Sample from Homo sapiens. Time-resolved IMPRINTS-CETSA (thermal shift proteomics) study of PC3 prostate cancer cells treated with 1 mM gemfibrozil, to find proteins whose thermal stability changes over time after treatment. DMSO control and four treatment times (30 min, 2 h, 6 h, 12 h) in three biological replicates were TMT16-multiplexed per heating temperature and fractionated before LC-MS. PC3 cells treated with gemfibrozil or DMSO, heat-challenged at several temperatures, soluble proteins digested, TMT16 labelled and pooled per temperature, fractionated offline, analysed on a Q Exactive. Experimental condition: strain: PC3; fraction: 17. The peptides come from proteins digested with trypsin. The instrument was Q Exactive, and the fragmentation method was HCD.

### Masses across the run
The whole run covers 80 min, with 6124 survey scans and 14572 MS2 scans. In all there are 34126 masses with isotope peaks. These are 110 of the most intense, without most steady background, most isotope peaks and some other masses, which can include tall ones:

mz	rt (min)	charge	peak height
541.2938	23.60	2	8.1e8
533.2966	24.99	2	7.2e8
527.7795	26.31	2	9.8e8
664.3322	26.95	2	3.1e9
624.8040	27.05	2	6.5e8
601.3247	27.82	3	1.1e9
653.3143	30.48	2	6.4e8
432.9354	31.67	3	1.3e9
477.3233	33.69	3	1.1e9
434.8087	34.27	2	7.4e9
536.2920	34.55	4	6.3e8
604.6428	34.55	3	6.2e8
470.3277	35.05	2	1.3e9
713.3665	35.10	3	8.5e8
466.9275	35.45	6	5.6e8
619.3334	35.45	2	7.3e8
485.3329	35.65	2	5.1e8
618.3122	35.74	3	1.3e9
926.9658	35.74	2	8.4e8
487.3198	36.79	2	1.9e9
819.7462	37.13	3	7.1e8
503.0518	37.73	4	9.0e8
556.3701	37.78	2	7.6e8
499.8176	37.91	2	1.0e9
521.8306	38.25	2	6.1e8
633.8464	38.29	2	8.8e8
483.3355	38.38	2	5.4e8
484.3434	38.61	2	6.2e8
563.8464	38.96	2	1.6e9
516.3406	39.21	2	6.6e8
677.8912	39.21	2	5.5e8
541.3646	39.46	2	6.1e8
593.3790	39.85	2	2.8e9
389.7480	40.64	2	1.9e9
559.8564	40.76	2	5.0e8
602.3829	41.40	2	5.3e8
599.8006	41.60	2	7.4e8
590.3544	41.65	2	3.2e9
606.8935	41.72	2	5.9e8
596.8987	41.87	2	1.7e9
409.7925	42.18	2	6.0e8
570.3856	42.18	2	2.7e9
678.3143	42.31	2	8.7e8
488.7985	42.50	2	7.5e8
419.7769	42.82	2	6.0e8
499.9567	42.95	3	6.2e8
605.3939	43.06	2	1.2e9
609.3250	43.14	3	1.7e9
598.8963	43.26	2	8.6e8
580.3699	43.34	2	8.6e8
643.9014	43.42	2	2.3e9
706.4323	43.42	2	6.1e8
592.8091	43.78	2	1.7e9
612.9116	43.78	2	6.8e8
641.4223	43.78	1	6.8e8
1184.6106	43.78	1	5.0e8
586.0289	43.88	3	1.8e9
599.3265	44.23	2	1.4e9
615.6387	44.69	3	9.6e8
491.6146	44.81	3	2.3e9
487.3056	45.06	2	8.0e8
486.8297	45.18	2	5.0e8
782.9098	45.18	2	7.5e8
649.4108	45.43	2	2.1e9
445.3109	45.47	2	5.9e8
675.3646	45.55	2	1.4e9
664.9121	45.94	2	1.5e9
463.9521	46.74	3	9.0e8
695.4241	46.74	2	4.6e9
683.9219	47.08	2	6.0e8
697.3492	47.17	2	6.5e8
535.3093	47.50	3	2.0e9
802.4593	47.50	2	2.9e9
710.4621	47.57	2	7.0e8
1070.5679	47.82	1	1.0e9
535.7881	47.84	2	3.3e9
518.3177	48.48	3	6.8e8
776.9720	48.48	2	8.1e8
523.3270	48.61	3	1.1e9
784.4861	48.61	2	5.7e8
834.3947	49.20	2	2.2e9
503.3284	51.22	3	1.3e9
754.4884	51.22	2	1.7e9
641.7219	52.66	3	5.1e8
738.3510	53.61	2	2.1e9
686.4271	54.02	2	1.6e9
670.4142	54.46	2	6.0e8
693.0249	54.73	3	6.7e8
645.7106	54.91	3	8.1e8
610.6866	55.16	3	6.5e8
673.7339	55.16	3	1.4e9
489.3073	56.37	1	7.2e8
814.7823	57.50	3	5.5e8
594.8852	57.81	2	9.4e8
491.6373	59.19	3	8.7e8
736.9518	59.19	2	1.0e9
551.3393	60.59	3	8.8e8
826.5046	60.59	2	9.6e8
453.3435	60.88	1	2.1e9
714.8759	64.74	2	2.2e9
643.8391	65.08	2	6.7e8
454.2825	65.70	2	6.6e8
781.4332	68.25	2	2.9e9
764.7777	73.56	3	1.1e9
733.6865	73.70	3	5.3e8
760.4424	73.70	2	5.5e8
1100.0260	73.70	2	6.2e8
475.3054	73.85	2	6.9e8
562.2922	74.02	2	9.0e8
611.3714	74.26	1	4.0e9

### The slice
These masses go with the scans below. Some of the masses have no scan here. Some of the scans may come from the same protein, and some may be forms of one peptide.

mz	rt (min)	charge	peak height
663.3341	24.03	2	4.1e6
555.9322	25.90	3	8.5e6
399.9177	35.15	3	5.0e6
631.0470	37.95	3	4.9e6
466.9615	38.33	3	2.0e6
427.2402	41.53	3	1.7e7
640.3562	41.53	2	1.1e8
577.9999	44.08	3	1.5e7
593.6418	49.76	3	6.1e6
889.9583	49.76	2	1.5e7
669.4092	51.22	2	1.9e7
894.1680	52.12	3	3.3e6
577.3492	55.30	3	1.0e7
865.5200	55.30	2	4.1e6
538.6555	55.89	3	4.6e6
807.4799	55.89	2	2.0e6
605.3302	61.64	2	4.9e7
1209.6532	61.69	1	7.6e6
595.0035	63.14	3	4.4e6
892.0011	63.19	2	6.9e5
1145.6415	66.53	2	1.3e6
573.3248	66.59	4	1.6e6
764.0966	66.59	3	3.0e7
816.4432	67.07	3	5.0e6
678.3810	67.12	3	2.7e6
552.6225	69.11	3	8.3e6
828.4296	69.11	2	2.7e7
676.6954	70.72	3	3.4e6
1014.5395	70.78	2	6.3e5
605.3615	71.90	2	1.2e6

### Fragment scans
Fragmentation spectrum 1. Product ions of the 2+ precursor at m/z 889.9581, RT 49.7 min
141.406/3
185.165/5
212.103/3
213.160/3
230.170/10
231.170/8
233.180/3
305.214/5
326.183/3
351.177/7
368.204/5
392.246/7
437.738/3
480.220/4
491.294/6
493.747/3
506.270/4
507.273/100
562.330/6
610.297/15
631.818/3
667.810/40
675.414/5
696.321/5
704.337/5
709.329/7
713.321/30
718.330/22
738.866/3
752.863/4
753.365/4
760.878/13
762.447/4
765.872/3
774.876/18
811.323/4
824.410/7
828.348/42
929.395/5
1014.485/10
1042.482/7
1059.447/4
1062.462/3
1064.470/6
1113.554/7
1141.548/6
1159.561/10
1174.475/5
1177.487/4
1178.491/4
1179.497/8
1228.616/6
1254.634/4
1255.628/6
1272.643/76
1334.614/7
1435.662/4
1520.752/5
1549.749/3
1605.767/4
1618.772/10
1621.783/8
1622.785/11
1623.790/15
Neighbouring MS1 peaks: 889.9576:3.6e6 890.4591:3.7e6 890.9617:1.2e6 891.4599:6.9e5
Annotated peaks: y2 = 231.170 | y11 = 1272.643 | b1 = 392.246 | b2 = 507.273 | b8^2 = 610.297 | b9 = 1334.614 | b9^2 = 667.810 | b10 = 1435.662 | b10^2 = 718.330 | b11^2 = 774.876 | b12^2 = 824.410 | y2-H2O = 213.160 | y11-H2O = 1254.634 | b6-NH3^2 = 493.747 | b10-H2O^2 = 709.329 | b11-H2O^2 = 765.872 | int PN = 212.103 | int PNR = 368.204 | int PNRETD = 713.321 | intact tag = 305.214 | y11-H2O+i = 1255.628
Top hit: [TMTpro]-SDPNRETDDTLVL
Conf.: 99%
Protein: DNA damage-binding protein 1 (DDB1, Q16531)

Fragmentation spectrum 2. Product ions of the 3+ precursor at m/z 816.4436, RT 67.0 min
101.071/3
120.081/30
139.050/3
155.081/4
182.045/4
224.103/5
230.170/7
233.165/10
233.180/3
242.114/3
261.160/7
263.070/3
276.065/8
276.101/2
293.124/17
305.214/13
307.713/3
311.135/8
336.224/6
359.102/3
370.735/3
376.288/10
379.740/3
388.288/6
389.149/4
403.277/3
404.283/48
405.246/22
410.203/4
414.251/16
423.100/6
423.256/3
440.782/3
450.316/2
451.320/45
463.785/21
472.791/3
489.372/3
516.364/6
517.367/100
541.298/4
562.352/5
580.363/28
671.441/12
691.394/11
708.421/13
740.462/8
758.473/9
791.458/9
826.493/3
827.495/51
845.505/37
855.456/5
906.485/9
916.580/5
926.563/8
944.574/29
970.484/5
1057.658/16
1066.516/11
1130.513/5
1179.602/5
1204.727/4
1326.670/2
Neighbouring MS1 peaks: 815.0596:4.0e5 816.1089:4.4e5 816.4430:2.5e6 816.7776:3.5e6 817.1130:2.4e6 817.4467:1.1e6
Annotated peaks: y1 = 451.320 | y2 = 580.363 | y3 = 708.421 | y4 = 855.456 | y5 = 970.484 | y6 = 1130.513 | b1 = 404.283 | b2 = 517.367 | b4 = 671.441 | b5 = 758.473 | b6 = 845.505 | b7 = 944.574 | b8 = 1057.658 | b9 = 1204.727 | y2-H2O = 562.352 | y3-NH3 = 691.394 | y4-CH4SO = 791.458 | y5-CH4SO = 906.485 | y6-CH4SO = 1066.516 | y7-CH4SO = 1179.602 | y8-CH4SO = 1326.670 | b5-H2O = 740.462 | b6-H2O = 827.495 | b7-H2O = 926.563 | a1 = 376.288 | a2 = 489.372 | a7 = 916.580 | int PG = 155.081 | int PGS-H2O = 224.103 | int LF-CO = 233.165 | int PGS = 242.114 | int LF = 261.160 | int DM[Oxidation] = 263.070 | int C[Carbamidomethyl]D = 276.065 | int M[Oxidation]Q = 276.101 | int LC[Carbamidomethyl]D = 389.149 | int C[Carbamidomethyl]DM[Oxidation] = 423.100 | int PGSSVL = 541.298 | imm Q = 101.071 | imm F = 120.081 | intact tag = 305.214
Top hit: [TMTpro]-VLPGSSVLFLC[Carbamidomethyl]DM[Oxidation]QEK[TMTpro]
Conf.: 99%
Protein: Isochorismatase domain-containing protein 2 (ISOC2, Q96AB3)

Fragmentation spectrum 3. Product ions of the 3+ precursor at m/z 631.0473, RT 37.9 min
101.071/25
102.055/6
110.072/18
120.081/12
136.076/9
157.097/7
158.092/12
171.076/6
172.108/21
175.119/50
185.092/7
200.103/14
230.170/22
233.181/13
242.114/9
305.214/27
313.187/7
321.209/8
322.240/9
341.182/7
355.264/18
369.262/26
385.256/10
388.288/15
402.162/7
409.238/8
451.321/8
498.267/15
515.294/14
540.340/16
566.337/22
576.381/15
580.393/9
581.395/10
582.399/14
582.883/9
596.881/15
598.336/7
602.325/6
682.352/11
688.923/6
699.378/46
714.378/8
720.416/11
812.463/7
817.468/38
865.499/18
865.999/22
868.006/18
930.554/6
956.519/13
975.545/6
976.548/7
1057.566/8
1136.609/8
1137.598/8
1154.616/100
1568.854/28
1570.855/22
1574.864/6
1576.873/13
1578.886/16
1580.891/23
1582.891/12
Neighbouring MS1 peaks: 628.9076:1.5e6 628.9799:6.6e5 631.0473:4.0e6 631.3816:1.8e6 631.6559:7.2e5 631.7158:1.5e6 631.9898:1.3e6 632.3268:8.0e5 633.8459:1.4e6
Annotated peaks: y1 = 175.119 | y5 = 515.294 | y6 = 602.325 | y7 = 699.378 | y8 = 812.463 | y10 = 956.519 | y11 = 1057.566 | y12 = 1154.616 | b1^2 = 369.262 | b5^2 = 540.340 | b6^2 = 596.881 | b8^2 = 688.923 | y1-NH3 = 158.092 | y5-NH3 = 498.267 | y7-NH3 = 682.352 | y12-H2O = 1136.609 | y12-NH3 = 1137.598 | int PSG = 242.114 | int PSGV = 341.182 | intact tag = 305.214
Top hit: [TMTpro]-K[TMTpro]PTGSLPSPSGVR
Conf.: 99%
Protein: Echinoderm microtubule-associated protein-like 1 (EML1, O00423)

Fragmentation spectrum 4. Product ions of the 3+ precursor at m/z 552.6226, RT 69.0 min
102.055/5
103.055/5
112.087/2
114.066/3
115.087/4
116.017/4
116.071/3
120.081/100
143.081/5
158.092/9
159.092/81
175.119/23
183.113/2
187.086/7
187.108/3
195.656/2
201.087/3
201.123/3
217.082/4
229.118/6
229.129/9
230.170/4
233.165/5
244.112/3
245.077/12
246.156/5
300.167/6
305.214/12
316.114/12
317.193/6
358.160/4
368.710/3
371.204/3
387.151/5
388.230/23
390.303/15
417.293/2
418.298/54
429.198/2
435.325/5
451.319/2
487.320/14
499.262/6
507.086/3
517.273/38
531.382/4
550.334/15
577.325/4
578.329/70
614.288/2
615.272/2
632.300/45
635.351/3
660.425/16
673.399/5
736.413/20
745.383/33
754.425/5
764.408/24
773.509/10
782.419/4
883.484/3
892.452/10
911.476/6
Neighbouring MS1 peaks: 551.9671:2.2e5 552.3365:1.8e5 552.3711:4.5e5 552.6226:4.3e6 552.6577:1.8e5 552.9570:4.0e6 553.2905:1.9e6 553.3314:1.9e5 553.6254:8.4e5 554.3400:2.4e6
Annotated peaks: y1 = 175.119 | y2 = 246.156 | y3 = 317.193 | y4 = 388.230 | y5 = 517.273 | y6 = 632.300 | y7 = 745.383 | y8 = 892.452 | b1 = 418.298 | b2 = 578.329 | b3 = 764.408 | b4 = 911.476 | y1-NH3 = 158.092 | y2-NH3 = 229.129 | y3-NH3 = 300.167 | y4-NH3 = 371.204 | y5-H2O = 499.262 | y6-H2O = 614.288 | y6-NH3 = 615.272 | a1 = 390.303 | a2 = 550.334 | a3 = 736.413 | a4 = 883.484 | int AA-CO = 115.087 | int AA = 143.081 | int EA = 201.087 | int LD-CO = 201.123 | int DE-CO = 217.082 | int LD = 229.118 | int DE = 245.077 | int DEA = 316.114 | int LDE = 358.160 | int DEAA = 387.151 | int LDEA = 429.198 | imm E = 102.055 | imm R-NH3 = 112.087 | imm F = 120.081 | imm W = 159.092 | intact tag = 305.214
Top hit: [TMTpro]-LC[Carbamidomethyl]WFLDEAAAR
Conf.: 99%
Protein: 6-phosphogluconolactonase (PGLS, O95336)

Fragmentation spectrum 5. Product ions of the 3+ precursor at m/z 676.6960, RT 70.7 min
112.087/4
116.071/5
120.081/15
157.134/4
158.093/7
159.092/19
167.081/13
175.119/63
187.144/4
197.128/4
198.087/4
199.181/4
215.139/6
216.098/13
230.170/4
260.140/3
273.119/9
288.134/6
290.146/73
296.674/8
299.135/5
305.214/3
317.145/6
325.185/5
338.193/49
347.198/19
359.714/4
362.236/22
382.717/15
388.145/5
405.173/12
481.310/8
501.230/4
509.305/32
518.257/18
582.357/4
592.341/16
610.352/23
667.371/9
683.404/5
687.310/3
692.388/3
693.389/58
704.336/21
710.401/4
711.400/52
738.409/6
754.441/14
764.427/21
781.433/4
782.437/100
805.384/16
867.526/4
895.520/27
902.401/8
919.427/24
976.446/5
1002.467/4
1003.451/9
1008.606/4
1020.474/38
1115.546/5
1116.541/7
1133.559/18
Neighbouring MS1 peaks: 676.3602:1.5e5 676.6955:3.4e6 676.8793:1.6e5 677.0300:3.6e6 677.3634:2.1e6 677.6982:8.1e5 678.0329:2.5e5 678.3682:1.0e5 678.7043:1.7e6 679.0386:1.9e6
Annotated peaks: y1 = 175.119 | y2 = 290.146 | y3 = 405.173 | y4 = 518.257 | y5 = 704.336 | y6 = 805.384 | y7 = 919.427 | y8 = 1020.474 | y9 = 1133.559 | b1 = 362.236 | b2 = 509.305 | b3 = 610.352 | b4 = 711.400 | b5 = 782.437 | b6 = 895.520 | b7 = 1008.606 | y1-NH3 = 158.093 | y2-NH3 = 273.119 | y3-NH3 = 388.145 | y4-NH3 = 501.230 | y5-NH3 = 687.310 | y7-NH3 = 902.401 | y8-H2O = 1002.467 | y8-NH3 = 1003.451 | y9-H2O = 1115.546 | y9-NH3 = 1116.541 | b3-H2O = 592.341 | b4-H2O = 693.389 | b5-H2O = 764.427 | a2 = 481.310 | a3 = 582.357 | a4 = 683.404 | a5 = 754.441 | a6 = 867.526 | int LT-CO = 187.144 | int LT-H2O = 197.128 | int TN-H2O = 198.087 | int LT = 215.139 | int TN = 216.098 | int TW-CO = 260.140 | int TW = 288.134 | int TNT-H2O = 299.135 | int TNT = 317.145 | imm R-NH3 = 112.087 | imm F = 120.081 | imm W = 159.092 | intact tag = 305.214
Top hit: [TMTpro]-GFTTAILTNTWLDDR
Conf.: 99%
Protein: Bifunctional epoxide hydrolase 2 (EPHX2, P34913)

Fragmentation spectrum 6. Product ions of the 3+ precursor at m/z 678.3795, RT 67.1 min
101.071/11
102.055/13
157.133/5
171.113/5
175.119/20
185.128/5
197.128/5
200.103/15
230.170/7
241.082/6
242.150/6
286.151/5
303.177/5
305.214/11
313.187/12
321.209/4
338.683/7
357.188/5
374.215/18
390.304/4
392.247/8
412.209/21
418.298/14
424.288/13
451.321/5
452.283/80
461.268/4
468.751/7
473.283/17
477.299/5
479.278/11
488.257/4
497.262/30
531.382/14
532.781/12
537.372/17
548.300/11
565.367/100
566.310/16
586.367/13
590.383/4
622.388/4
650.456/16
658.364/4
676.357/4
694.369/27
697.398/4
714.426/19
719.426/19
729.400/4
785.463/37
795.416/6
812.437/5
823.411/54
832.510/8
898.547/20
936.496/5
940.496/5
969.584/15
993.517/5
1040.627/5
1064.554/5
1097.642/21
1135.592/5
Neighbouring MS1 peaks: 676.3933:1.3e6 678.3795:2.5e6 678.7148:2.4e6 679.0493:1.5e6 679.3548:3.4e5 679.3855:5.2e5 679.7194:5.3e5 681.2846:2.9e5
Annotated peaks: y1 = 175.119 | y2 = 303.177 | y3 = 374.215 | y4 = 473.283 | y5 = 586.367 | y6 = 714.426 | y7 = 785.463 | y8 = 898.547 | y9 = 969.584 | y10 = 1040.627 | y11 = 1097.642 | b1 = 392.247 | b2 = 479.278 | b3 = 566.310 | b4 = 694.369 | b5 = 823.411 | b6 = 936.496 | b7 = 993.517 | b8 = 1064.554 | b9 = 1135.592 | y2-NH3 = 286.151 | y3-NH3 = 357.188 | y6-NH3 = 697.398 | y16-H2O^2 = 812.437 | b2-H2O = 461.268 | b3-H2O = 548.300 | b4-H2O = 676.357 | a5 = 795.416 | int AL-CO = 157.133 | int LG = 171.113 | int AL = 185.128 | int AQ = 200.103 | int QL = 242.150 | int LAQ = 313.187 | imm Q = 101.071 | imm E = 102.055 | intact tag = 305.214
Top hit: [TMTpro]-SSSQELGAALAQLVAQR
Conf.: 99%
Protein: 6-phosphogluconolactonase (PGLS, O95336)

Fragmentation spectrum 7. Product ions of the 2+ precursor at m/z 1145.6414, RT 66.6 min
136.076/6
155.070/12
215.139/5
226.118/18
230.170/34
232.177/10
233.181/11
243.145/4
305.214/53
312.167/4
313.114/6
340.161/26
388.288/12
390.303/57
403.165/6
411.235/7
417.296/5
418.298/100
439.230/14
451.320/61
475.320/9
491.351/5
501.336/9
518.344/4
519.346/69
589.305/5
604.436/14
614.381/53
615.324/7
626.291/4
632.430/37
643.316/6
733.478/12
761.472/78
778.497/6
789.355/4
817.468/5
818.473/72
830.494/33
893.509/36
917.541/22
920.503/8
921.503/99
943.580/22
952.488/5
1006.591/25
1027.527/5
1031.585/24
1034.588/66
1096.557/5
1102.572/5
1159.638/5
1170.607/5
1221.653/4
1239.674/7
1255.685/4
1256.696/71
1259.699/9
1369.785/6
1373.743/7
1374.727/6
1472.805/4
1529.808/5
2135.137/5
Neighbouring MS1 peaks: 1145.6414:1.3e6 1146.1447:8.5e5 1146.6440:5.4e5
Annotated peaks: y1 = 451.320 | y2 = 614.381 | y4 = 818.473 | y5 = 917.541 | y6 = 1031.585 | y7 = 1159.638 | y8 = 1256.696 | y9 = 1369.785 | b1 = 418.298 | b2 = 519.346 | b3 = 632.430 | b4 = 761.472 | b5 = 921.503 | b6 = 1034.588 | b8 = 1259.699 | b9 = 1373.743 | b10 = 1472.805 | y8-NH3 = 1239.674 | b2-H2O = 501.336 | a1 = 390.303 | a2 = 491.351 | a3 = 604.436 | a4 = 733.478 | a5 = 893.509 | a6 = 1006.591 | int TL = 215.139 | int PQ = 226.118 | int PQN = 340.161 | int LEC[Carbamidomethyl] = 403.165 | int PQNV = 439.230 | int PQNVGF = 643.316 | imm Y = 136.076 | intact tag = 305.214
Top hit: [TMTpro]-ITLEC[Carbamidomethyl]LPQNVGFYK[TMTpro]
Conf.: 99%
Protein: Glucosamine 6-phosphate N-acetyltransferase (GNPNAT1, Q96EK6)

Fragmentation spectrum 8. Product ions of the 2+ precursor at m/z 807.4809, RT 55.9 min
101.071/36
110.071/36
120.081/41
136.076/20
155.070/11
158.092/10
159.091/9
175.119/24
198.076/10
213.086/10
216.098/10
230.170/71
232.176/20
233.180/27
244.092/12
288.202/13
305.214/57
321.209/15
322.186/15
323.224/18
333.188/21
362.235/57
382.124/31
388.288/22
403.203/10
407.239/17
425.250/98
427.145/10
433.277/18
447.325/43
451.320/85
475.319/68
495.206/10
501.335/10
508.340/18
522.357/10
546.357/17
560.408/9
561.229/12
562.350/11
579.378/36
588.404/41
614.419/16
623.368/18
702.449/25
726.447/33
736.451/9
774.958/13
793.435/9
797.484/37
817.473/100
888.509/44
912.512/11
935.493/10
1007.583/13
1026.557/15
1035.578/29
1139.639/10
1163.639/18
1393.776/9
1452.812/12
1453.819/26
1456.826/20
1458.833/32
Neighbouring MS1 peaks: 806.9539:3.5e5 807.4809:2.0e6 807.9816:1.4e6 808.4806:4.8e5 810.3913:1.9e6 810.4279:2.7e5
Annotated peaks: y1 = 451.320 | y2 = 579.378 | y3 = 726.447 | y4 = 797.484 | y5 = 912.512 | y6 = 1026.557 | y7 = 1139.639 | b1 = 362.235 | b2 = 475.319 | b3 = 588.404 | b4 = 702.449 | b5 = 817.473 | b6 = 888.509 | b7 = 1035.578 | b8 = 1163.639 | y2-NH3 = 562.350 | a2 = 447.325 | a3 = 560.408 | a7 = 1007.583 | imm Q = 101.071 | imm F = 120.081 | intact tag = 305.214
Top hit: [TMTpro]-GLLNDAFQK[TMTpro]
Conf.: 99%
Protein: Bifunctional epoxide hydrolase 2 (EPHX2, P34913)

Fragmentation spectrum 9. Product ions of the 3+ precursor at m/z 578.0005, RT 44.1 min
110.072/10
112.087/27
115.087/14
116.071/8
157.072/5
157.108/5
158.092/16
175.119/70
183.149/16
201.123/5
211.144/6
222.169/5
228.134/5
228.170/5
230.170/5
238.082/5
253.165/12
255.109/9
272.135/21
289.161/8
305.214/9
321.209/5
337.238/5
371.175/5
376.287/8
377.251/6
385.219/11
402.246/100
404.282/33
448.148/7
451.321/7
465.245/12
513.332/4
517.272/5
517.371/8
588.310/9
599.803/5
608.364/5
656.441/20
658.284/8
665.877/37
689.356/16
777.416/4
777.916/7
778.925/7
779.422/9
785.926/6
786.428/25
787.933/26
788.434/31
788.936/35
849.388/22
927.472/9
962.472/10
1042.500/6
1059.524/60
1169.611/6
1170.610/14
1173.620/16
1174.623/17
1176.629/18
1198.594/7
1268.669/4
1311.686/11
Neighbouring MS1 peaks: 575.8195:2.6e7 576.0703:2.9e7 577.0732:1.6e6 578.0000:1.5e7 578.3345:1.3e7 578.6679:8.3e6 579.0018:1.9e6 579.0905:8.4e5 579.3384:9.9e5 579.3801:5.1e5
Annotated peaks: y1 = 175.119 | y2 = 289.161 | y3 = 402.246 | y4 = 517.272 | y5 = 588.310 | y6 = 689.356 | y7 = 849.388 | y8 = 962.472 | y9 = 1059.524 | b1 = 404.282 | b2 = 517.371 | b3^2 = 337.238 | b8^2 = 608.364 | b9^2 = 665.877 | y1-H2O = 157.108 | y1-NH3 = 158.092 | y2-NH3 = 272.135 | y3-NH3 = 385.219 | y9-NH3 = 1042.500 | y10-NH3 = 1198.594 | y10-NH3^2 = 599.803 | y11-NH3 = 1311.686 | b3-NH3 = 656.441 | b4-NH3^2 = 377.251 | a1 = 376.287 | int PL-CO = 183.149 | int PL = 211.144 | int LN = 228.134 | int PLC[Carbamidomethyl] = 371.175 | int C[Carbamidomethyl]TAD = 448.148 | int PLC[Carbamidomethyl]TAD = 658.284 | imm R-NH3 = 112.087 | intact tag = 305.214
Top hit: [TMTpro]-VLRPLC[Carbamidomethyl]TADLNR
Conf.: 99%
Protein: Glucosamine 6-phosphate N-acetyltransferase (GNPNAT1, Q96EK6)

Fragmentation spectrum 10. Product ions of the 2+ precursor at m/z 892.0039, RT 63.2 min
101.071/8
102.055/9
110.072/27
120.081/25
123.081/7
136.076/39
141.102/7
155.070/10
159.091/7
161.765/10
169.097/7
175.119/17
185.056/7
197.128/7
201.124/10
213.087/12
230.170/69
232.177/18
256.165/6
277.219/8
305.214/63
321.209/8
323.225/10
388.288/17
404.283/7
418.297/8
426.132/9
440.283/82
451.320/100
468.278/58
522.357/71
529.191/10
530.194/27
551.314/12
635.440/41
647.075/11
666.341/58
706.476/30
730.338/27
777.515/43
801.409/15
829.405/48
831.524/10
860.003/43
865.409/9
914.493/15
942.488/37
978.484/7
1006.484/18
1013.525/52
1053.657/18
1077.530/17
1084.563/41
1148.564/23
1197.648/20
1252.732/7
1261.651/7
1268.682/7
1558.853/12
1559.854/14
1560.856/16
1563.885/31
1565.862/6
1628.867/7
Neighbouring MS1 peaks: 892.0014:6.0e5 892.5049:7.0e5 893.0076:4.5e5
Annotated peaks: y1 = 451.320 | y2 = 522.357 | y3 = 635.440 | y4 = 706.476 | y5 = 777.515 | y7 = 1053.657 | b1 = 468.278 | b3 = 730.338 | b5 = 1006.484 | b6 = 1077.530 | b7 = 1148.564 | b8 = 1261.651 | b2-CH4SO = 551.314 | b3-CH4SO = 666.341 | b4-CH4SO = 829.405 | b5-CH4SO = 942.488 | b6-CH4SO = 1013.525 | b7-CH4SO = 1084.563 | b8-CH4SO = 1197.648 | b9-CH4SO = 1268.682 | a1 = 440.283 | parent-CH4SO^2 = 860.003 | int LAA = 256.165 | int M[Oxidation]DY = 426.132 | imm Y = 136.076 | intact tag = 305.214
Top hit: [TMTpro]-YM[Oxidation]DYLAALAK[TMTpro]
Conf.: 99%
Protein: Proteasome subunit beta type-2 (PSMB2, P49721)

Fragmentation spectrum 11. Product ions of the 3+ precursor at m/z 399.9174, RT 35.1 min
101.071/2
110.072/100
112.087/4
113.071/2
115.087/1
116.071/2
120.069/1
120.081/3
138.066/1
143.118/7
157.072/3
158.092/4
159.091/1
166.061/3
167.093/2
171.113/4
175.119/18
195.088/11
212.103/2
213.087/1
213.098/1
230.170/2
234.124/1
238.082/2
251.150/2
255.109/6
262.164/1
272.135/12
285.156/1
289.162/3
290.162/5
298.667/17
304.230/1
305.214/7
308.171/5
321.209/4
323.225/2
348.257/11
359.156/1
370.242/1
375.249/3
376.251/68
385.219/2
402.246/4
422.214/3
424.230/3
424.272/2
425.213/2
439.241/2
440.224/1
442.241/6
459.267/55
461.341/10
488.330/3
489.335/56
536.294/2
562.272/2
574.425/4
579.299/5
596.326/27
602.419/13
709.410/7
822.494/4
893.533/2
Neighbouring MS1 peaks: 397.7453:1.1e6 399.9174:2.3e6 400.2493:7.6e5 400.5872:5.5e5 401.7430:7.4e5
Annotated peaks: y1 = 175.119 | y2 = 289.162 | y3 = 402.246 | y4 = 459.267 | y5 = 596.326 | y5^2 = 298.667 | y6 = 709.410 | y7 = 822.494 | b1 = 376.251 | b2 = 489.335 | b3 = 602.419 | b4^2 = 370.242 | y1-NH3 = 158.092 | y2-NH3 = 272.135 | y3-NH3 = 385.219 | y4-NH3 = 442.241 | y5-NH3 = 579.299 | a1 = 348.257 | a2 = 461.341 | a3 = 574.425 | int GL-CO = 143.118 | int HG-CO = 167.093 | int GL = 171.113 | int HG = 195.088 | int IH = 251.150 | int GLN = 285.156 | int IHG = 308.171 | int HGLN = 422.214 | imm H = 110.072 | imm R-NH3 = 112.087 | intact tag = 305.214
Top hit: [TMTpro]-ALIHGLNR
Conf.: 99%
Protein: 26S proteasome non-ATPase regulatory subunit 14 (PSMD14, O00487)

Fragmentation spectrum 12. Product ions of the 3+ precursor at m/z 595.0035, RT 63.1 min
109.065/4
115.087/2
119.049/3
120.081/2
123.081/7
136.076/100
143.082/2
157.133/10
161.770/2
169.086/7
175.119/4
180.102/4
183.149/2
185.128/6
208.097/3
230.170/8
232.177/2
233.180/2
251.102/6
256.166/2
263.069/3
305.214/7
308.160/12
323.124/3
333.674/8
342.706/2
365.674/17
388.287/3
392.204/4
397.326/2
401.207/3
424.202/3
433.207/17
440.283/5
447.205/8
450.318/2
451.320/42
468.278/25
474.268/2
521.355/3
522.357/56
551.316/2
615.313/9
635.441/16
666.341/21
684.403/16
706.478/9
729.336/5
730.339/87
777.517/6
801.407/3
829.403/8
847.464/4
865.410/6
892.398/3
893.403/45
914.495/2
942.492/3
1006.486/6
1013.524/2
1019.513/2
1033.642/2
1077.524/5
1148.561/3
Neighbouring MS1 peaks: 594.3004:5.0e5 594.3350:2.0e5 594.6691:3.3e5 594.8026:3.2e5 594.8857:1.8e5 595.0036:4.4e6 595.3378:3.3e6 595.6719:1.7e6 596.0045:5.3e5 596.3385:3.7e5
Same neutral mass as scan 10, in a different charge state and at about the same time. Recurring here: that scan's b5, b6, b7, y1, y2, y3, y4 and y5.
Annotated peaks: y1 = 451.320 | y2 = 522.357 | y3 = 635.441 | y4 = 706.478 | y5 = 777.517 | b1 = 468.278 | b2 = 615.313 | b3 = 730.339 | b4 = 893.403 | b5 = 1006.486 | b6 = 1077.524 | b7 = 1148.561 | b2-CH4SO = 551.316 | b3-CH4SO = 666.341 | b4-CH4SO = 829.403 | b5-CH4SO = 942.492 | b6-CH4SO = 1013.524 | a1 = 440.283 | a4 = 865.410 | int AA-CO = 115.087 | int AA = 143.082 | int LA-CO = 157.133 | int LA = 185.128 | int LAA = 256.166 | int M[Oxidation]D = 263.069 | imm Y = 136.076 | intact tag = 305.214
Top hit: [TMTpro]-YM[Oxidation]DYLAALAK[TMTpro]
Conf.: 99%
Protein: Proteasome subunit beta type-2 (PSMB2, P49721)

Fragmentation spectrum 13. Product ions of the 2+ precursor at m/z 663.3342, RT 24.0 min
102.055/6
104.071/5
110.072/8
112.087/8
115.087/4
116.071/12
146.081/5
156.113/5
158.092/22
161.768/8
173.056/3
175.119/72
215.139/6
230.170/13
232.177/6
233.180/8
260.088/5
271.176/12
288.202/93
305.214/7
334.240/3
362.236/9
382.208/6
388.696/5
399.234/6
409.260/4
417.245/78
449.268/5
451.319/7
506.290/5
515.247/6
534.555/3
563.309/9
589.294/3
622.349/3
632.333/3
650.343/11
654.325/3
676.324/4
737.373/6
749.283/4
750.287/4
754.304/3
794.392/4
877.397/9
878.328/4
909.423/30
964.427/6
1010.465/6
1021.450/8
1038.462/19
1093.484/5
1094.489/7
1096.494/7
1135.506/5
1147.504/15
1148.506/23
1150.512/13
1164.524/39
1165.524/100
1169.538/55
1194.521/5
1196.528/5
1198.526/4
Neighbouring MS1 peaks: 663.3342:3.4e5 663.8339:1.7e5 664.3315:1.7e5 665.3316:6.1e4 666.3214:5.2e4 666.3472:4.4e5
Annotated peaks: y1 = 175.119 | y2 = 288.202 | y3 = 417.245 | y5 = 589.294 | y6 = 676.324 | y9 = 877.397 | y10 = 964.427 | b1 = 362.236 | b2 = 449.268 | b3 = 506.290 | b4 = 563.309 | b5 = 650.343 | b6 = 737.373 | b7 = 794.392 | b8 = 909.423 | b9 = 1038.462 | y1-NH3 = 158.092 | y2-NH3 = 271.176 | y3-H2O = 399.234 | y4-NH3 = 515.247 | b5-H2O = 632.333 | a1 = 334.240 | a5 = 622.349 | a9 = 1010.465 | parent-H2O^2 = 654.325 | int GD = 173.056 | int SGD = 260.088 | imm E = 102.055 | imm R-NH3 = 112.087 | intact tag = 305.214
Top hit: [TMTpro]-GSGGSSGDELR
Conf.: 99%
Protein: Hepatoma-derived growth factor-related protein 2 (HDGFL2, Q7Z4V5)

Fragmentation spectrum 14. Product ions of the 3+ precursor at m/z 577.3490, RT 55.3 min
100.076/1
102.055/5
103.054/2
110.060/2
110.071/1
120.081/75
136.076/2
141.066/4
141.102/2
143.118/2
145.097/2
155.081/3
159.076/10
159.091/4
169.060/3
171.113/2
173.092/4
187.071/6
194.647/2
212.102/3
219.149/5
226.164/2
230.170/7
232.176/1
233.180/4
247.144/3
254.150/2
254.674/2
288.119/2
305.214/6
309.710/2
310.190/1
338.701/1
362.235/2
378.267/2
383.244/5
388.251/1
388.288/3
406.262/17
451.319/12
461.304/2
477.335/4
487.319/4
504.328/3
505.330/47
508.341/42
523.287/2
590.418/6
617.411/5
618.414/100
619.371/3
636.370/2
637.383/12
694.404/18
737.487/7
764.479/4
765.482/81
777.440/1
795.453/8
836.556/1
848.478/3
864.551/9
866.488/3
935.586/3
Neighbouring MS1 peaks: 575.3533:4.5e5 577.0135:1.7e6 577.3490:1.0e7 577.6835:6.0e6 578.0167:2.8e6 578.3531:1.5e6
Annotated peaks: y1 = 451.319 | y1^2 = 226.164 | y2 = 508.341 | y2^2 = 254.674 | y3 = 637.383 | y4 = 694.404 | y5 = 795.453 | y6 = 866.488 | b1 = 406.262 | b2 = 505.330 | b3 = 618.414 | b4 = 765.482 | b5 = 864.551 | b6 = 935.586 | y3-H2O = 619.371 | y3-H2O^2 = 310.190 | y4-H2O^2 = 338.701 | y5-H2O = 777.440 | y6-H2O = 848.478 | b2-H2O = 487.319 | a1 = 378.267 | a2 = 477.335 | a3 = 590.418 | a4 = 737.487 | a5 = 836.556 | int TG-H2O = 141.066 | int VA-CO = 143.118 | int AT-CO = 145.097 | int AT-H2O = 155.081 | int TG = 159.076 | int GE-H2O = 169.060 | int VA = 171.113 | int AT = 173.092 | int GE = 187.071 | int FV-CO = 219.149 | int FV = 247.144 | int TGE = 288.119 | imm E = 102.055 | imm F = 120.081 | intact tag = 305.214
Top hit: [TMTpro]-TVIFVATGEGK[TMTpro]
Conf.: 99%
Protein: 6-phosphogluconolactonase (PGLS, O95336)

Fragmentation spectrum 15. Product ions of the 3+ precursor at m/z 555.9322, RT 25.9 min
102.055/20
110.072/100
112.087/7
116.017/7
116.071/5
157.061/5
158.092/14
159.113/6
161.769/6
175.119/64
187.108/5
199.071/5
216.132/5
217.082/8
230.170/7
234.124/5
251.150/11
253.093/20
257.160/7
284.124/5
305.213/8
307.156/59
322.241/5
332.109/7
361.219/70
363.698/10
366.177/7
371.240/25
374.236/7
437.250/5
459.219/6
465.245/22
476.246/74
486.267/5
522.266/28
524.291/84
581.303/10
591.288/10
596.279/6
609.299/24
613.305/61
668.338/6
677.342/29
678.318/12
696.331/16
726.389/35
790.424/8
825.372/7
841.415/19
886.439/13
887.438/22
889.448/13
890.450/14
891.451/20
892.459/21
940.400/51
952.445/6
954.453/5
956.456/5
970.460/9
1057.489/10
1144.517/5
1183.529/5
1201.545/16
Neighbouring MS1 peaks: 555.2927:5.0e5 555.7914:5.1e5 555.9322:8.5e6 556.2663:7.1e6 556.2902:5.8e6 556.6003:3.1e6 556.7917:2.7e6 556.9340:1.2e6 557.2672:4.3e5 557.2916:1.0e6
Annotated peaks: y1 = 175.119 | y3 = 361.219 | y4 = 476.246 | y5 = 613.305 | y5^2 = 307.156 | y6 = 726.389 | y6^2 = 363.698 | y7 = 841.415 | y8 = 970.460 | y9 = 1057.489 | y10 = 1144.517 | y11 = 1201.545 | b1 = 465.245 | b2 = 522.266 | b3 = 609.299 | b4 = 696.331 | b5 = 825.372 | b6 = 940.400 | y1-NH3 = 158.092 | y2-NH3 = 257.160 | y4-NH3 = 459.219 | y5-NH3 = 596.279 | y8-H2O = 952.445 | y11-H2O = 1183.529 | b3-H2O = 591.288 | b4-H2O = 678.318 | a1 = 437.250 | a3 = 581.303 | a4 = 668.338 | int SV-CO = 159.113 | int SV = 187.108 | int SE-H2O = 199.071 | int SE = 217.082 | int LH = 251.150 | int HD = 253.093 | int SED = 332.109 | int DLH = 366.177 | imm E = 102.055 | imm H = 110.072 | imm R-NH3 = 112.087 | intact tag = 305.213
Top hit: [TMTpro]-C[Carbamidomethyl]GSSEDLHDSVR
Conf.: 99%
Protein: Hepatoma-derived growth factor-related protein 2 (HDGFL2, Q7Z4V5)

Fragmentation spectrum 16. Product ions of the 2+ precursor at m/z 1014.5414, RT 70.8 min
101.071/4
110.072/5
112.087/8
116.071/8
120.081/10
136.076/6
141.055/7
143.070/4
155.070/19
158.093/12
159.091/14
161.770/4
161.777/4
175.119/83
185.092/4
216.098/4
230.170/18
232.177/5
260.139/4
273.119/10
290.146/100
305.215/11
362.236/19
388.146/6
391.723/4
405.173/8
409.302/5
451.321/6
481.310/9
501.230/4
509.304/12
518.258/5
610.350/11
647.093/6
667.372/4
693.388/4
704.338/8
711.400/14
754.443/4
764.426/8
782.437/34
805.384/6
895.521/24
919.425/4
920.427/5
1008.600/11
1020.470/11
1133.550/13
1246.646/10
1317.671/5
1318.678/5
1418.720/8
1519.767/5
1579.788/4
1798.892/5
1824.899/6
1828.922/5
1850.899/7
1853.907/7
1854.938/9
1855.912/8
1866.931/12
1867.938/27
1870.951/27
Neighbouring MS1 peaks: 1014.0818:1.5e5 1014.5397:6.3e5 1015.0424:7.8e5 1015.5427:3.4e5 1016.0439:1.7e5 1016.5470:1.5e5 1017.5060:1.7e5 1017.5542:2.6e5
Same neutral mass as scan 5, in a different charge state and at about the same time. Recurring here: that scan's y2, y3, y4, y5, y6, y7, y8 and y9.
Annotated peaks: y1 = 175.119 | y2 = 290.146 | y3 = 405.173 | y4 = 518.258 | y5 = 704.338 | y6 = 805.384 | y7 = 919.425 | y8 = 1020.470 | y9 = 1133.550 | y10 = 1246.646 | y11 = 1317.671 | y12 = 1418.720 | y13 = 1519.767 | b1 = 362.236 | b2 = 509.304 | b3 = 610.350 | b4 = 711.400 | b5 = 782.437 | b6 = 895.521 | b7 = 1008.600 | y1-NH3 = 158.093 | y2-NH3 = 273.119 | y3-NH3 = 388.146 | y4-NH3 = 501.230 | b4-H2O = 693.388 | b5-H2O = 764.426 | a2 = 481.310 | a5 = 754.443 | int TN = 216.098 | imm R-NH3 = 112.087 | imm F = 120.081 | imm W = 159.091 | intact tag = 305.215 | y11+i = 1318.678
Top hit: [TMTpro]-GFTTAILTNTWLDDR
Conf.: 99%
Protein: Bifunctional epoxide hydrolase 2 (EPHX2, P34913)

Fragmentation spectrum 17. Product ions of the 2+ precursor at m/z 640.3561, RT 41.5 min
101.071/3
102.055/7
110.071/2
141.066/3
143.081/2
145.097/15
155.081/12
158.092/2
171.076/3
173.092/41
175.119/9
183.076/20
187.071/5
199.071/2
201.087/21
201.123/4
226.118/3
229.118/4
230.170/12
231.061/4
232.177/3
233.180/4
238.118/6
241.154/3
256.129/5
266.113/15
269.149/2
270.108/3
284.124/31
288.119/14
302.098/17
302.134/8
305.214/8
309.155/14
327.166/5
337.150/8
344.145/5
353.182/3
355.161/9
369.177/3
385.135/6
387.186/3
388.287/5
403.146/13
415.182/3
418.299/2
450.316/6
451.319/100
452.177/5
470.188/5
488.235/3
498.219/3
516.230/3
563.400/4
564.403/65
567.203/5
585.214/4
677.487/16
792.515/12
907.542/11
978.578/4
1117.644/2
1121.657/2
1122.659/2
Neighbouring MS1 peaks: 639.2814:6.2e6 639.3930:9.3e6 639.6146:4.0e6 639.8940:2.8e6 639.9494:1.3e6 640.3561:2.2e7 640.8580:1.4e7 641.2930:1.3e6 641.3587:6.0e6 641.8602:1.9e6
Annotated peaks: y1 = 451.319 | y2 = 564.403 | y3 = 677.487 | y4 = 792.515 | y5 = 907.542 | y6 = 978.578 | b2 = 201.087 | b3 = 302.134 | b2-H2O = 183.076 | b3-H2O = 284.124 | b4-H2O = 355.161 | b5-H2O = 470.188 | b6-H2O = 585.214 | a1 = 102.055 | a2 = 173.092 | int AD = 187.071 | int DL-CO = 201.123 | int DL = 229.118 | int DD = 231.061 | int TAD-H2O = 270.108 | int TAD = 288.119 | int ADD = 302.098 | int DDL = 344.145 | int TADD = 403.146 | int ADDL = 415.182 | intact tag = 305.214
Top hit: EATADDLIK[TMTpro]
Conf.: 99%
Protein: DNA damage-binding protein 1 (DDB1, Q16531)

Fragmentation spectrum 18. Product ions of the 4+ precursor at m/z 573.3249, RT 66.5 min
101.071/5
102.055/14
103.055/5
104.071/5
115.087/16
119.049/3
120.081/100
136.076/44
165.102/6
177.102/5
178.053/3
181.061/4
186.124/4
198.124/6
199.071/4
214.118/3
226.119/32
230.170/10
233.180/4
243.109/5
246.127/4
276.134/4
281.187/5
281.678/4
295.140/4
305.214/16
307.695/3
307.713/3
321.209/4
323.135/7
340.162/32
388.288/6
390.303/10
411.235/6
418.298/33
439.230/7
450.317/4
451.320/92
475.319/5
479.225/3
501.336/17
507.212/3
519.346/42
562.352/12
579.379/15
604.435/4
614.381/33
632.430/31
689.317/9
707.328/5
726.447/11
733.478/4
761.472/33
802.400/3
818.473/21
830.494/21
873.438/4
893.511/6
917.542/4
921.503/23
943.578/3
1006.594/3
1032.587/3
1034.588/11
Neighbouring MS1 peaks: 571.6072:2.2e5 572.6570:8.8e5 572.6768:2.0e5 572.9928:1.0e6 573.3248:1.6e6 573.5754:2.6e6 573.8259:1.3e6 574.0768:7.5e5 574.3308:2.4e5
The same neutral mass as scan 7, at another charge and at about the same time. The peaks in common include scan 7's b3, b4, b5, b6, y1, y2, y4 and y5.
Annotated peaks: y1 = 451.320 | y2 = 614.381 | y2^2 = 307.695 | y4 = 818.473 | y5 = 917.542 | b1 = 418.298 | b2 = 519.346 | b3 = 632.430 | b4 = 761.472 | b5 = 921.503 | b6 = 1034.588 | b2-H2O = 501.336 | a1 = 390.303 | a3 = 604.435 | a4 = 733.478 | a5 = 893.511 | a6 = 1006.594 | int NV-CO = 186.124 | int PQ-CO = 198.124 | int NV = 214.118 | int PQ = 226.119 | int QN = 243.109 | int PQN = 340.162 | int PQNV = 439.230 | imm Q = 101.071 | imm E = 102.055 | imm F = 120.081 | imm Y = 136.076 | intact tag = 305.214
Top hit: [TMTpro]-ITLEC[Carbamidomethyl]LPQNVGFYK[TMTpro]
Conf.: 99%
Protein: Glucosamine 6-phosphate N-acetyltransferase (GNPNAT1, Q96EK6)

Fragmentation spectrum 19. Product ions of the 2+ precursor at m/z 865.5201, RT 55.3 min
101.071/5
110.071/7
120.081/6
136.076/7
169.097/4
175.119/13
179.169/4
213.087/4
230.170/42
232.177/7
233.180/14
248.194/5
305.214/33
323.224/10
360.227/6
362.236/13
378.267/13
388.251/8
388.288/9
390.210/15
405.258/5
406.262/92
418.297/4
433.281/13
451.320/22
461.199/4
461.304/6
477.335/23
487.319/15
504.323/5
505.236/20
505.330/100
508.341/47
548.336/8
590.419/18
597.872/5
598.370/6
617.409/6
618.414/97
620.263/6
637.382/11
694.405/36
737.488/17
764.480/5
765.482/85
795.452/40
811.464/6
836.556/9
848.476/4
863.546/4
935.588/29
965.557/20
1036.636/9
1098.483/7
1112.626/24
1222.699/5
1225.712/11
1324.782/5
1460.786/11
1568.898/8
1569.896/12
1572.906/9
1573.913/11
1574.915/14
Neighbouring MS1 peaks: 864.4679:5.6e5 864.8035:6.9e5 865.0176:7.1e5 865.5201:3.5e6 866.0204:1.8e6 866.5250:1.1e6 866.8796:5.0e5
Same neutral mass as scan 14, at another charge and at about the same time. The peaks in common include that scan's b3, b4, b6, y1, y2, y3, y4 and y5.
Annotated peaks: y1 = 451.320 | y2 = 508.341 | y3 = 637.382 | y4 = 694.405 | y5 = 795.452 | y7 = 965.557 | y8 = 1112.626 | y9 = 1225.712 | y10 = 1324.782 | b1 = 406.262 | b2 = 505.330 | b3 = 618.414 | b4 = 765.482 | b6 = 935.588 | b7 = 1036.636 | b9 = 1222.699 | y6-H2O = 848.476 | b2-H2O = 487.319 | a1 = 378.267 | a2 = 477.335 | a3 = 590.419 | a4 = 737.488 | int VIF = 360.227 | imm F = 120.081 | intact tag = 305.214
Top hit: [TMTpro]-TVIFVATGEGK[TMTpro]
Conf.: 99%
Protein: 6-phosphogluconolactonase (PGLS, O95336)

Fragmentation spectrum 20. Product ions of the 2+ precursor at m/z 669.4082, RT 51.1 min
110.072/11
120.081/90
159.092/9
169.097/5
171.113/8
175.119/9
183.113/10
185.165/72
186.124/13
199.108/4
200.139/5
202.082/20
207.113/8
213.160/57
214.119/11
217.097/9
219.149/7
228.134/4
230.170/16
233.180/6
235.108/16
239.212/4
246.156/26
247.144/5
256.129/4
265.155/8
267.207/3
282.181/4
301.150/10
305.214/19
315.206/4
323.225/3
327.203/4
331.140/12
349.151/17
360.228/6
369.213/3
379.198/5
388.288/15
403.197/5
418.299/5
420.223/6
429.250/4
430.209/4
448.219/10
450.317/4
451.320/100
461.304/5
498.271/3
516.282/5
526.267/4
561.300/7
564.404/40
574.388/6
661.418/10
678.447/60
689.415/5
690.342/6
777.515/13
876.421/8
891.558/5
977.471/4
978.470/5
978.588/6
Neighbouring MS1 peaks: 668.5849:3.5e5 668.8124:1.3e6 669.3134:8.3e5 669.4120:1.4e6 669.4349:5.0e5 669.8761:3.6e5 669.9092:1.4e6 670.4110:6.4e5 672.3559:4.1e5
Annotated peaks: y1 = 451.320 | y2 = 564.404 | y3 = 678.447 | y4 = 777.515 | y5 = 891.558 | y6 = 978.588 | b2 = 213.160 | b3 = 360.228 | b5 = 561.300 | y3-NH3 = 661.418 | b4-H2O = 429.250 | a2 = 185.165 | int NV-CO = 186.124 | int NL-CO = 200.139 | int SN = 202.082 | int FS-CO = 207.113 | int NV = 214.119 | int FS-H2O = 217.097 | int VF-CO = 219.149 | int NL = 228.134 | int FS = 235.108 | int VF = 247.144 | int SNV = 301.150 | int VNL = 327.203 | int FSN-H2O = 331.140 | int FSN = 349.151 | int VFSN = 448.219 | imm F = 120.081 | intact tag = 305.214
Top hit: LVFSNVNLK[TMTpro]
Conf.: 99%
Protein: DNA damage-binding protein 1 (DDB1, Q16531)

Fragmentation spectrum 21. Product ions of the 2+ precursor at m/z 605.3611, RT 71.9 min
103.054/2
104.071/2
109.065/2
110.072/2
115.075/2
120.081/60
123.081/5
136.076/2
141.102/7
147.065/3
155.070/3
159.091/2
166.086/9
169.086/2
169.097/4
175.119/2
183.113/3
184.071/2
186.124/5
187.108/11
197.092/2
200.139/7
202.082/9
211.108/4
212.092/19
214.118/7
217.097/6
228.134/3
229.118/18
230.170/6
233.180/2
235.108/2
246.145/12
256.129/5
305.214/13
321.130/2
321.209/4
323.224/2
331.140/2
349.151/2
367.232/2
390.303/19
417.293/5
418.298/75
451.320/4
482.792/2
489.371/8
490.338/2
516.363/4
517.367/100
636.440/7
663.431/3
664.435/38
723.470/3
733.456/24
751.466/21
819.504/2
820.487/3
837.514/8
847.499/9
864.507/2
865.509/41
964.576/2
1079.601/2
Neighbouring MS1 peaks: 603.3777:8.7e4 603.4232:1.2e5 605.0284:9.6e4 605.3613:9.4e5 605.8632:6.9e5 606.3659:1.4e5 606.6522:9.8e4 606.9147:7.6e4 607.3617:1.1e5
Annotated peaks: y2 = 246.145 | b1 = 418.298 | b2 = 517.367 | b3 = 664.435 | b4 = 751.466 | b5 = 865.509 | b6 = 964.576 | y2-H2O = 228.134 | y2-NH3 = 229.118 | b4-H2O = 733.456 | b5-H2O = 847.499 | a1 = 390.303 | a2 = 489.371 | a3 = 636.440 | a4 = 723.470 | a5 = 837.514 | int SN-H2O = 184.071 | int NV-CO = 186.124 | int SN = 202.082 | int NV = 214.118 | int FS-H2O = 217.097 | int FS = 235.108 | int FSN-H2O = 331.140 | int FSN = 349.151 | imm F = 120.081 | intact tag = 305.214
Top hit: [TMTpro]-LVFSNVNL
Conf.: 99%
Protein: DNA damage-binding protein 1 (DDB1, Q16531)

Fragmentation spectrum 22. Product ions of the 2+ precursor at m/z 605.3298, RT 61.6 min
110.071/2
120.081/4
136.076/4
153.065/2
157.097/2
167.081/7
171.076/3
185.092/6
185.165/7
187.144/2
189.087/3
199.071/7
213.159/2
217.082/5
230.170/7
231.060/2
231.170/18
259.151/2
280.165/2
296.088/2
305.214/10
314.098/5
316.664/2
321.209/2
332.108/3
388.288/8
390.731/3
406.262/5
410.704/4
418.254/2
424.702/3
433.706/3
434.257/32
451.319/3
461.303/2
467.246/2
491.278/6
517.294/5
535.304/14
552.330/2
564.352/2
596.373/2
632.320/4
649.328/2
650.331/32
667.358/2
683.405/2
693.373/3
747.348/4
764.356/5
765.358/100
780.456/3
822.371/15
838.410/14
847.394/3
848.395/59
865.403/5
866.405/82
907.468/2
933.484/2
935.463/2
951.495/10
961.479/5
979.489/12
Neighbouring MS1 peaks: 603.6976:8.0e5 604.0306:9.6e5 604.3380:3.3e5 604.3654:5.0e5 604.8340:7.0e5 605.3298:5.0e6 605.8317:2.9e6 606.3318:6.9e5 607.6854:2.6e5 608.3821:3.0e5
Relative to scan 1, the neutral mass is about 569.26 Da lighter. Shared peaks include that scan's y2. Shifted by that mass: that scan's b9 to 765.358 (b4 here), b10 to 866.405 (b5 here).
Annotated peaks: y2 = 231.170 | b1 = 434.257 | b2 = 535.304 | b3 = 650.331 | b4 = 765.358 | b5 = 866.405 | b6 = 979.489 | y2-H2O = 213.159 | b2-H2O = 517.294 | b3-H2O = 632.320 | b4-H2O = 747.348 | b5-H2O = 848.395 | b6-H2O = 961.479 | a1 = 406.262 | a5 = 838.410 | a6 = 951.495 | int TD-CO = 189.087 | int TD-H2O = 199.071 | int TD = 217.082 | int DD = 231.060 | int TDD-H2O = 314.098 | int TDD = 332.108 | intact tag = 305.214
Top hit: [TMTpro]-ETDDTLVL
Conf.: 99%
Protein: DNA damage-binding protein 1 (DDB1, Q16531)

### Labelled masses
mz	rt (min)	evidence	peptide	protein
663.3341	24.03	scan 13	[TMTpro]-GSGGSSGDELR	HDGFL2
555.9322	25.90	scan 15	[TMTpro]-C[Carbamidomethyl]GSSEDLHDSVR	HDGFL2
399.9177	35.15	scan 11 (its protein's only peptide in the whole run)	[TMTpro]-ALIHGLNR	PSMD14 (rests on one peptide)
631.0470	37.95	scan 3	[TMTpro]-K[TMTpro]PTGSLPSPSGVR	EML1
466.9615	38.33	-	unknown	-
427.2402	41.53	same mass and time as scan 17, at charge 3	EATADDLIK[TMTpro]	DDB1
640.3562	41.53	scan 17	EATADDLIK[TMTpro]	DDB1
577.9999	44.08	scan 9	[TMTpro]-VLRPLC[Carbamidomethyl]TADLNR	GNPNAT1
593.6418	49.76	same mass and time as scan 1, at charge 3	[TMTpro]-SDPNRETDDTLVL	DDB1
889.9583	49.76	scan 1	[TMTpro]-SDPNRETDDTLVL	DDB1
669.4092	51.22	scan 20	LVFSNVNLK[TMTpro]	DDB1
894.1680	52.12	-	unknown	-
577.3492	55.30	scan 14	[TMTpro]-TVIFVATGEGK[TMTpro]	PGLS
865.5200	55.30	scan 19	[TMTpro]-TVIFVATGEGK[TMTpro]	PGLS
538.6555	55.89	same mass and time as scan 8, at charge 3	[TMTpro]-GLLNDAFQK[TMTpro]	EPHX2
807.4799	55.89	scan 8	[TMTpro]-GLLNDAFQK[TMTpro]	EPHX2
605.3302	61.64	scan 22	[TMTpro]-ETDDTLVL	DDB1
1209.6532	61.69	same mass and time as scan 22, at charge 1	[TMTpro]-ETDDTLVL	DDB1
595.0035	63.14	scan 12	[TMTpro]-YM[Oxidation]DYLAALAK[TMTpro]	PSMB2
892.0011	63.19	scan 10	[TMTpro]-YM[Oxidation]DYLAALAK[TMTpro]	PSMB2
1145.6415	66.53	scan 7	[TMTpro]-ITLEC[Carbamidomethyl]LPQNVGFYK[TMTpro]	GNPNAT1
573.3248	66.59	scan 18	[TMTpro]-ITLEC[Carbamidomethyl]LPQNVGFYK[TMTpro]	GNPNAT1
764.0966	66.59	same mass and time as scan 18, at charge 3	[TMTpro]-ITLEC[Carbamidomethyl]LPQNVGFYK[TMTpro]	GNPNAT1
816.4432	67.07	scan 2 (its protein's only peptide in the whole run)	[TMTpro]-VLPGSSVLFLC[Carbamidomethyl]DM[Oxidation]QEK[TMTpro]	ISOC2 (rests on one peptide)
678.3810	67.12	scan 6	[TMTpro]-SSSQELGAALAQLVAQR	PGLS
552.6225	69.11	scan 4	[TMTpro]-LC[Carbamidomethyl]WFLDEAAAR	PGLS
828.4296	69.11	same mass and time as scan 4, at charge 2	[TMTpro]-LC[Carbamidomethyl]WFLDEAAAR	PGLS
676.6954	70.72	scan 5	[TMTpro]-GFTTAILTNTWLDDR	EPHX2
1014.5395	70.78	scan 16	[TMTpro]-GFTTAILTNTWLDDR	EPHX2
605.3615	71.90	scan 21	[TMTpro]-LVFSNVNL	DDB1

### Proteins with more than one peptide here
- Scans 1, 17, 20, 21 and 22: 5 peptides of DNA damage-binding protein 1 (DDB1, Q16531). These scans cover residues 415-427, 666-674 and 1123-1131 of its 1140 residues.
- Scans 4, 6, 14 and 19: 3 peptides of 6-phosphogluconolactonase (PGLS, O95336). These scans cover residues 13-29, 198-208 and 236-246 of its 258 residues.
- Scans 5, 8 and 16: 2 peptides of Bifunctional epoxide hydrolase 2 (EPHX2, P34913). These scans cover residues 35-43 and 116-130 of its 555 residues.
- Scans 7, 9 and 18: 2 peptides of Glucosamine 6-phosphate N-acetyltransferase (GNPNAT1, Q96EK6). These scans cover residues 40-51 and 153-166 of its 184 residues.
- Scans 13 and 15: 2 peptides of Hepatoma-derived growth factor-related protein 2 (HDGFL2, Q7Z4V5). These scans cover residues 365-375 and 631-642 of its 671 residues.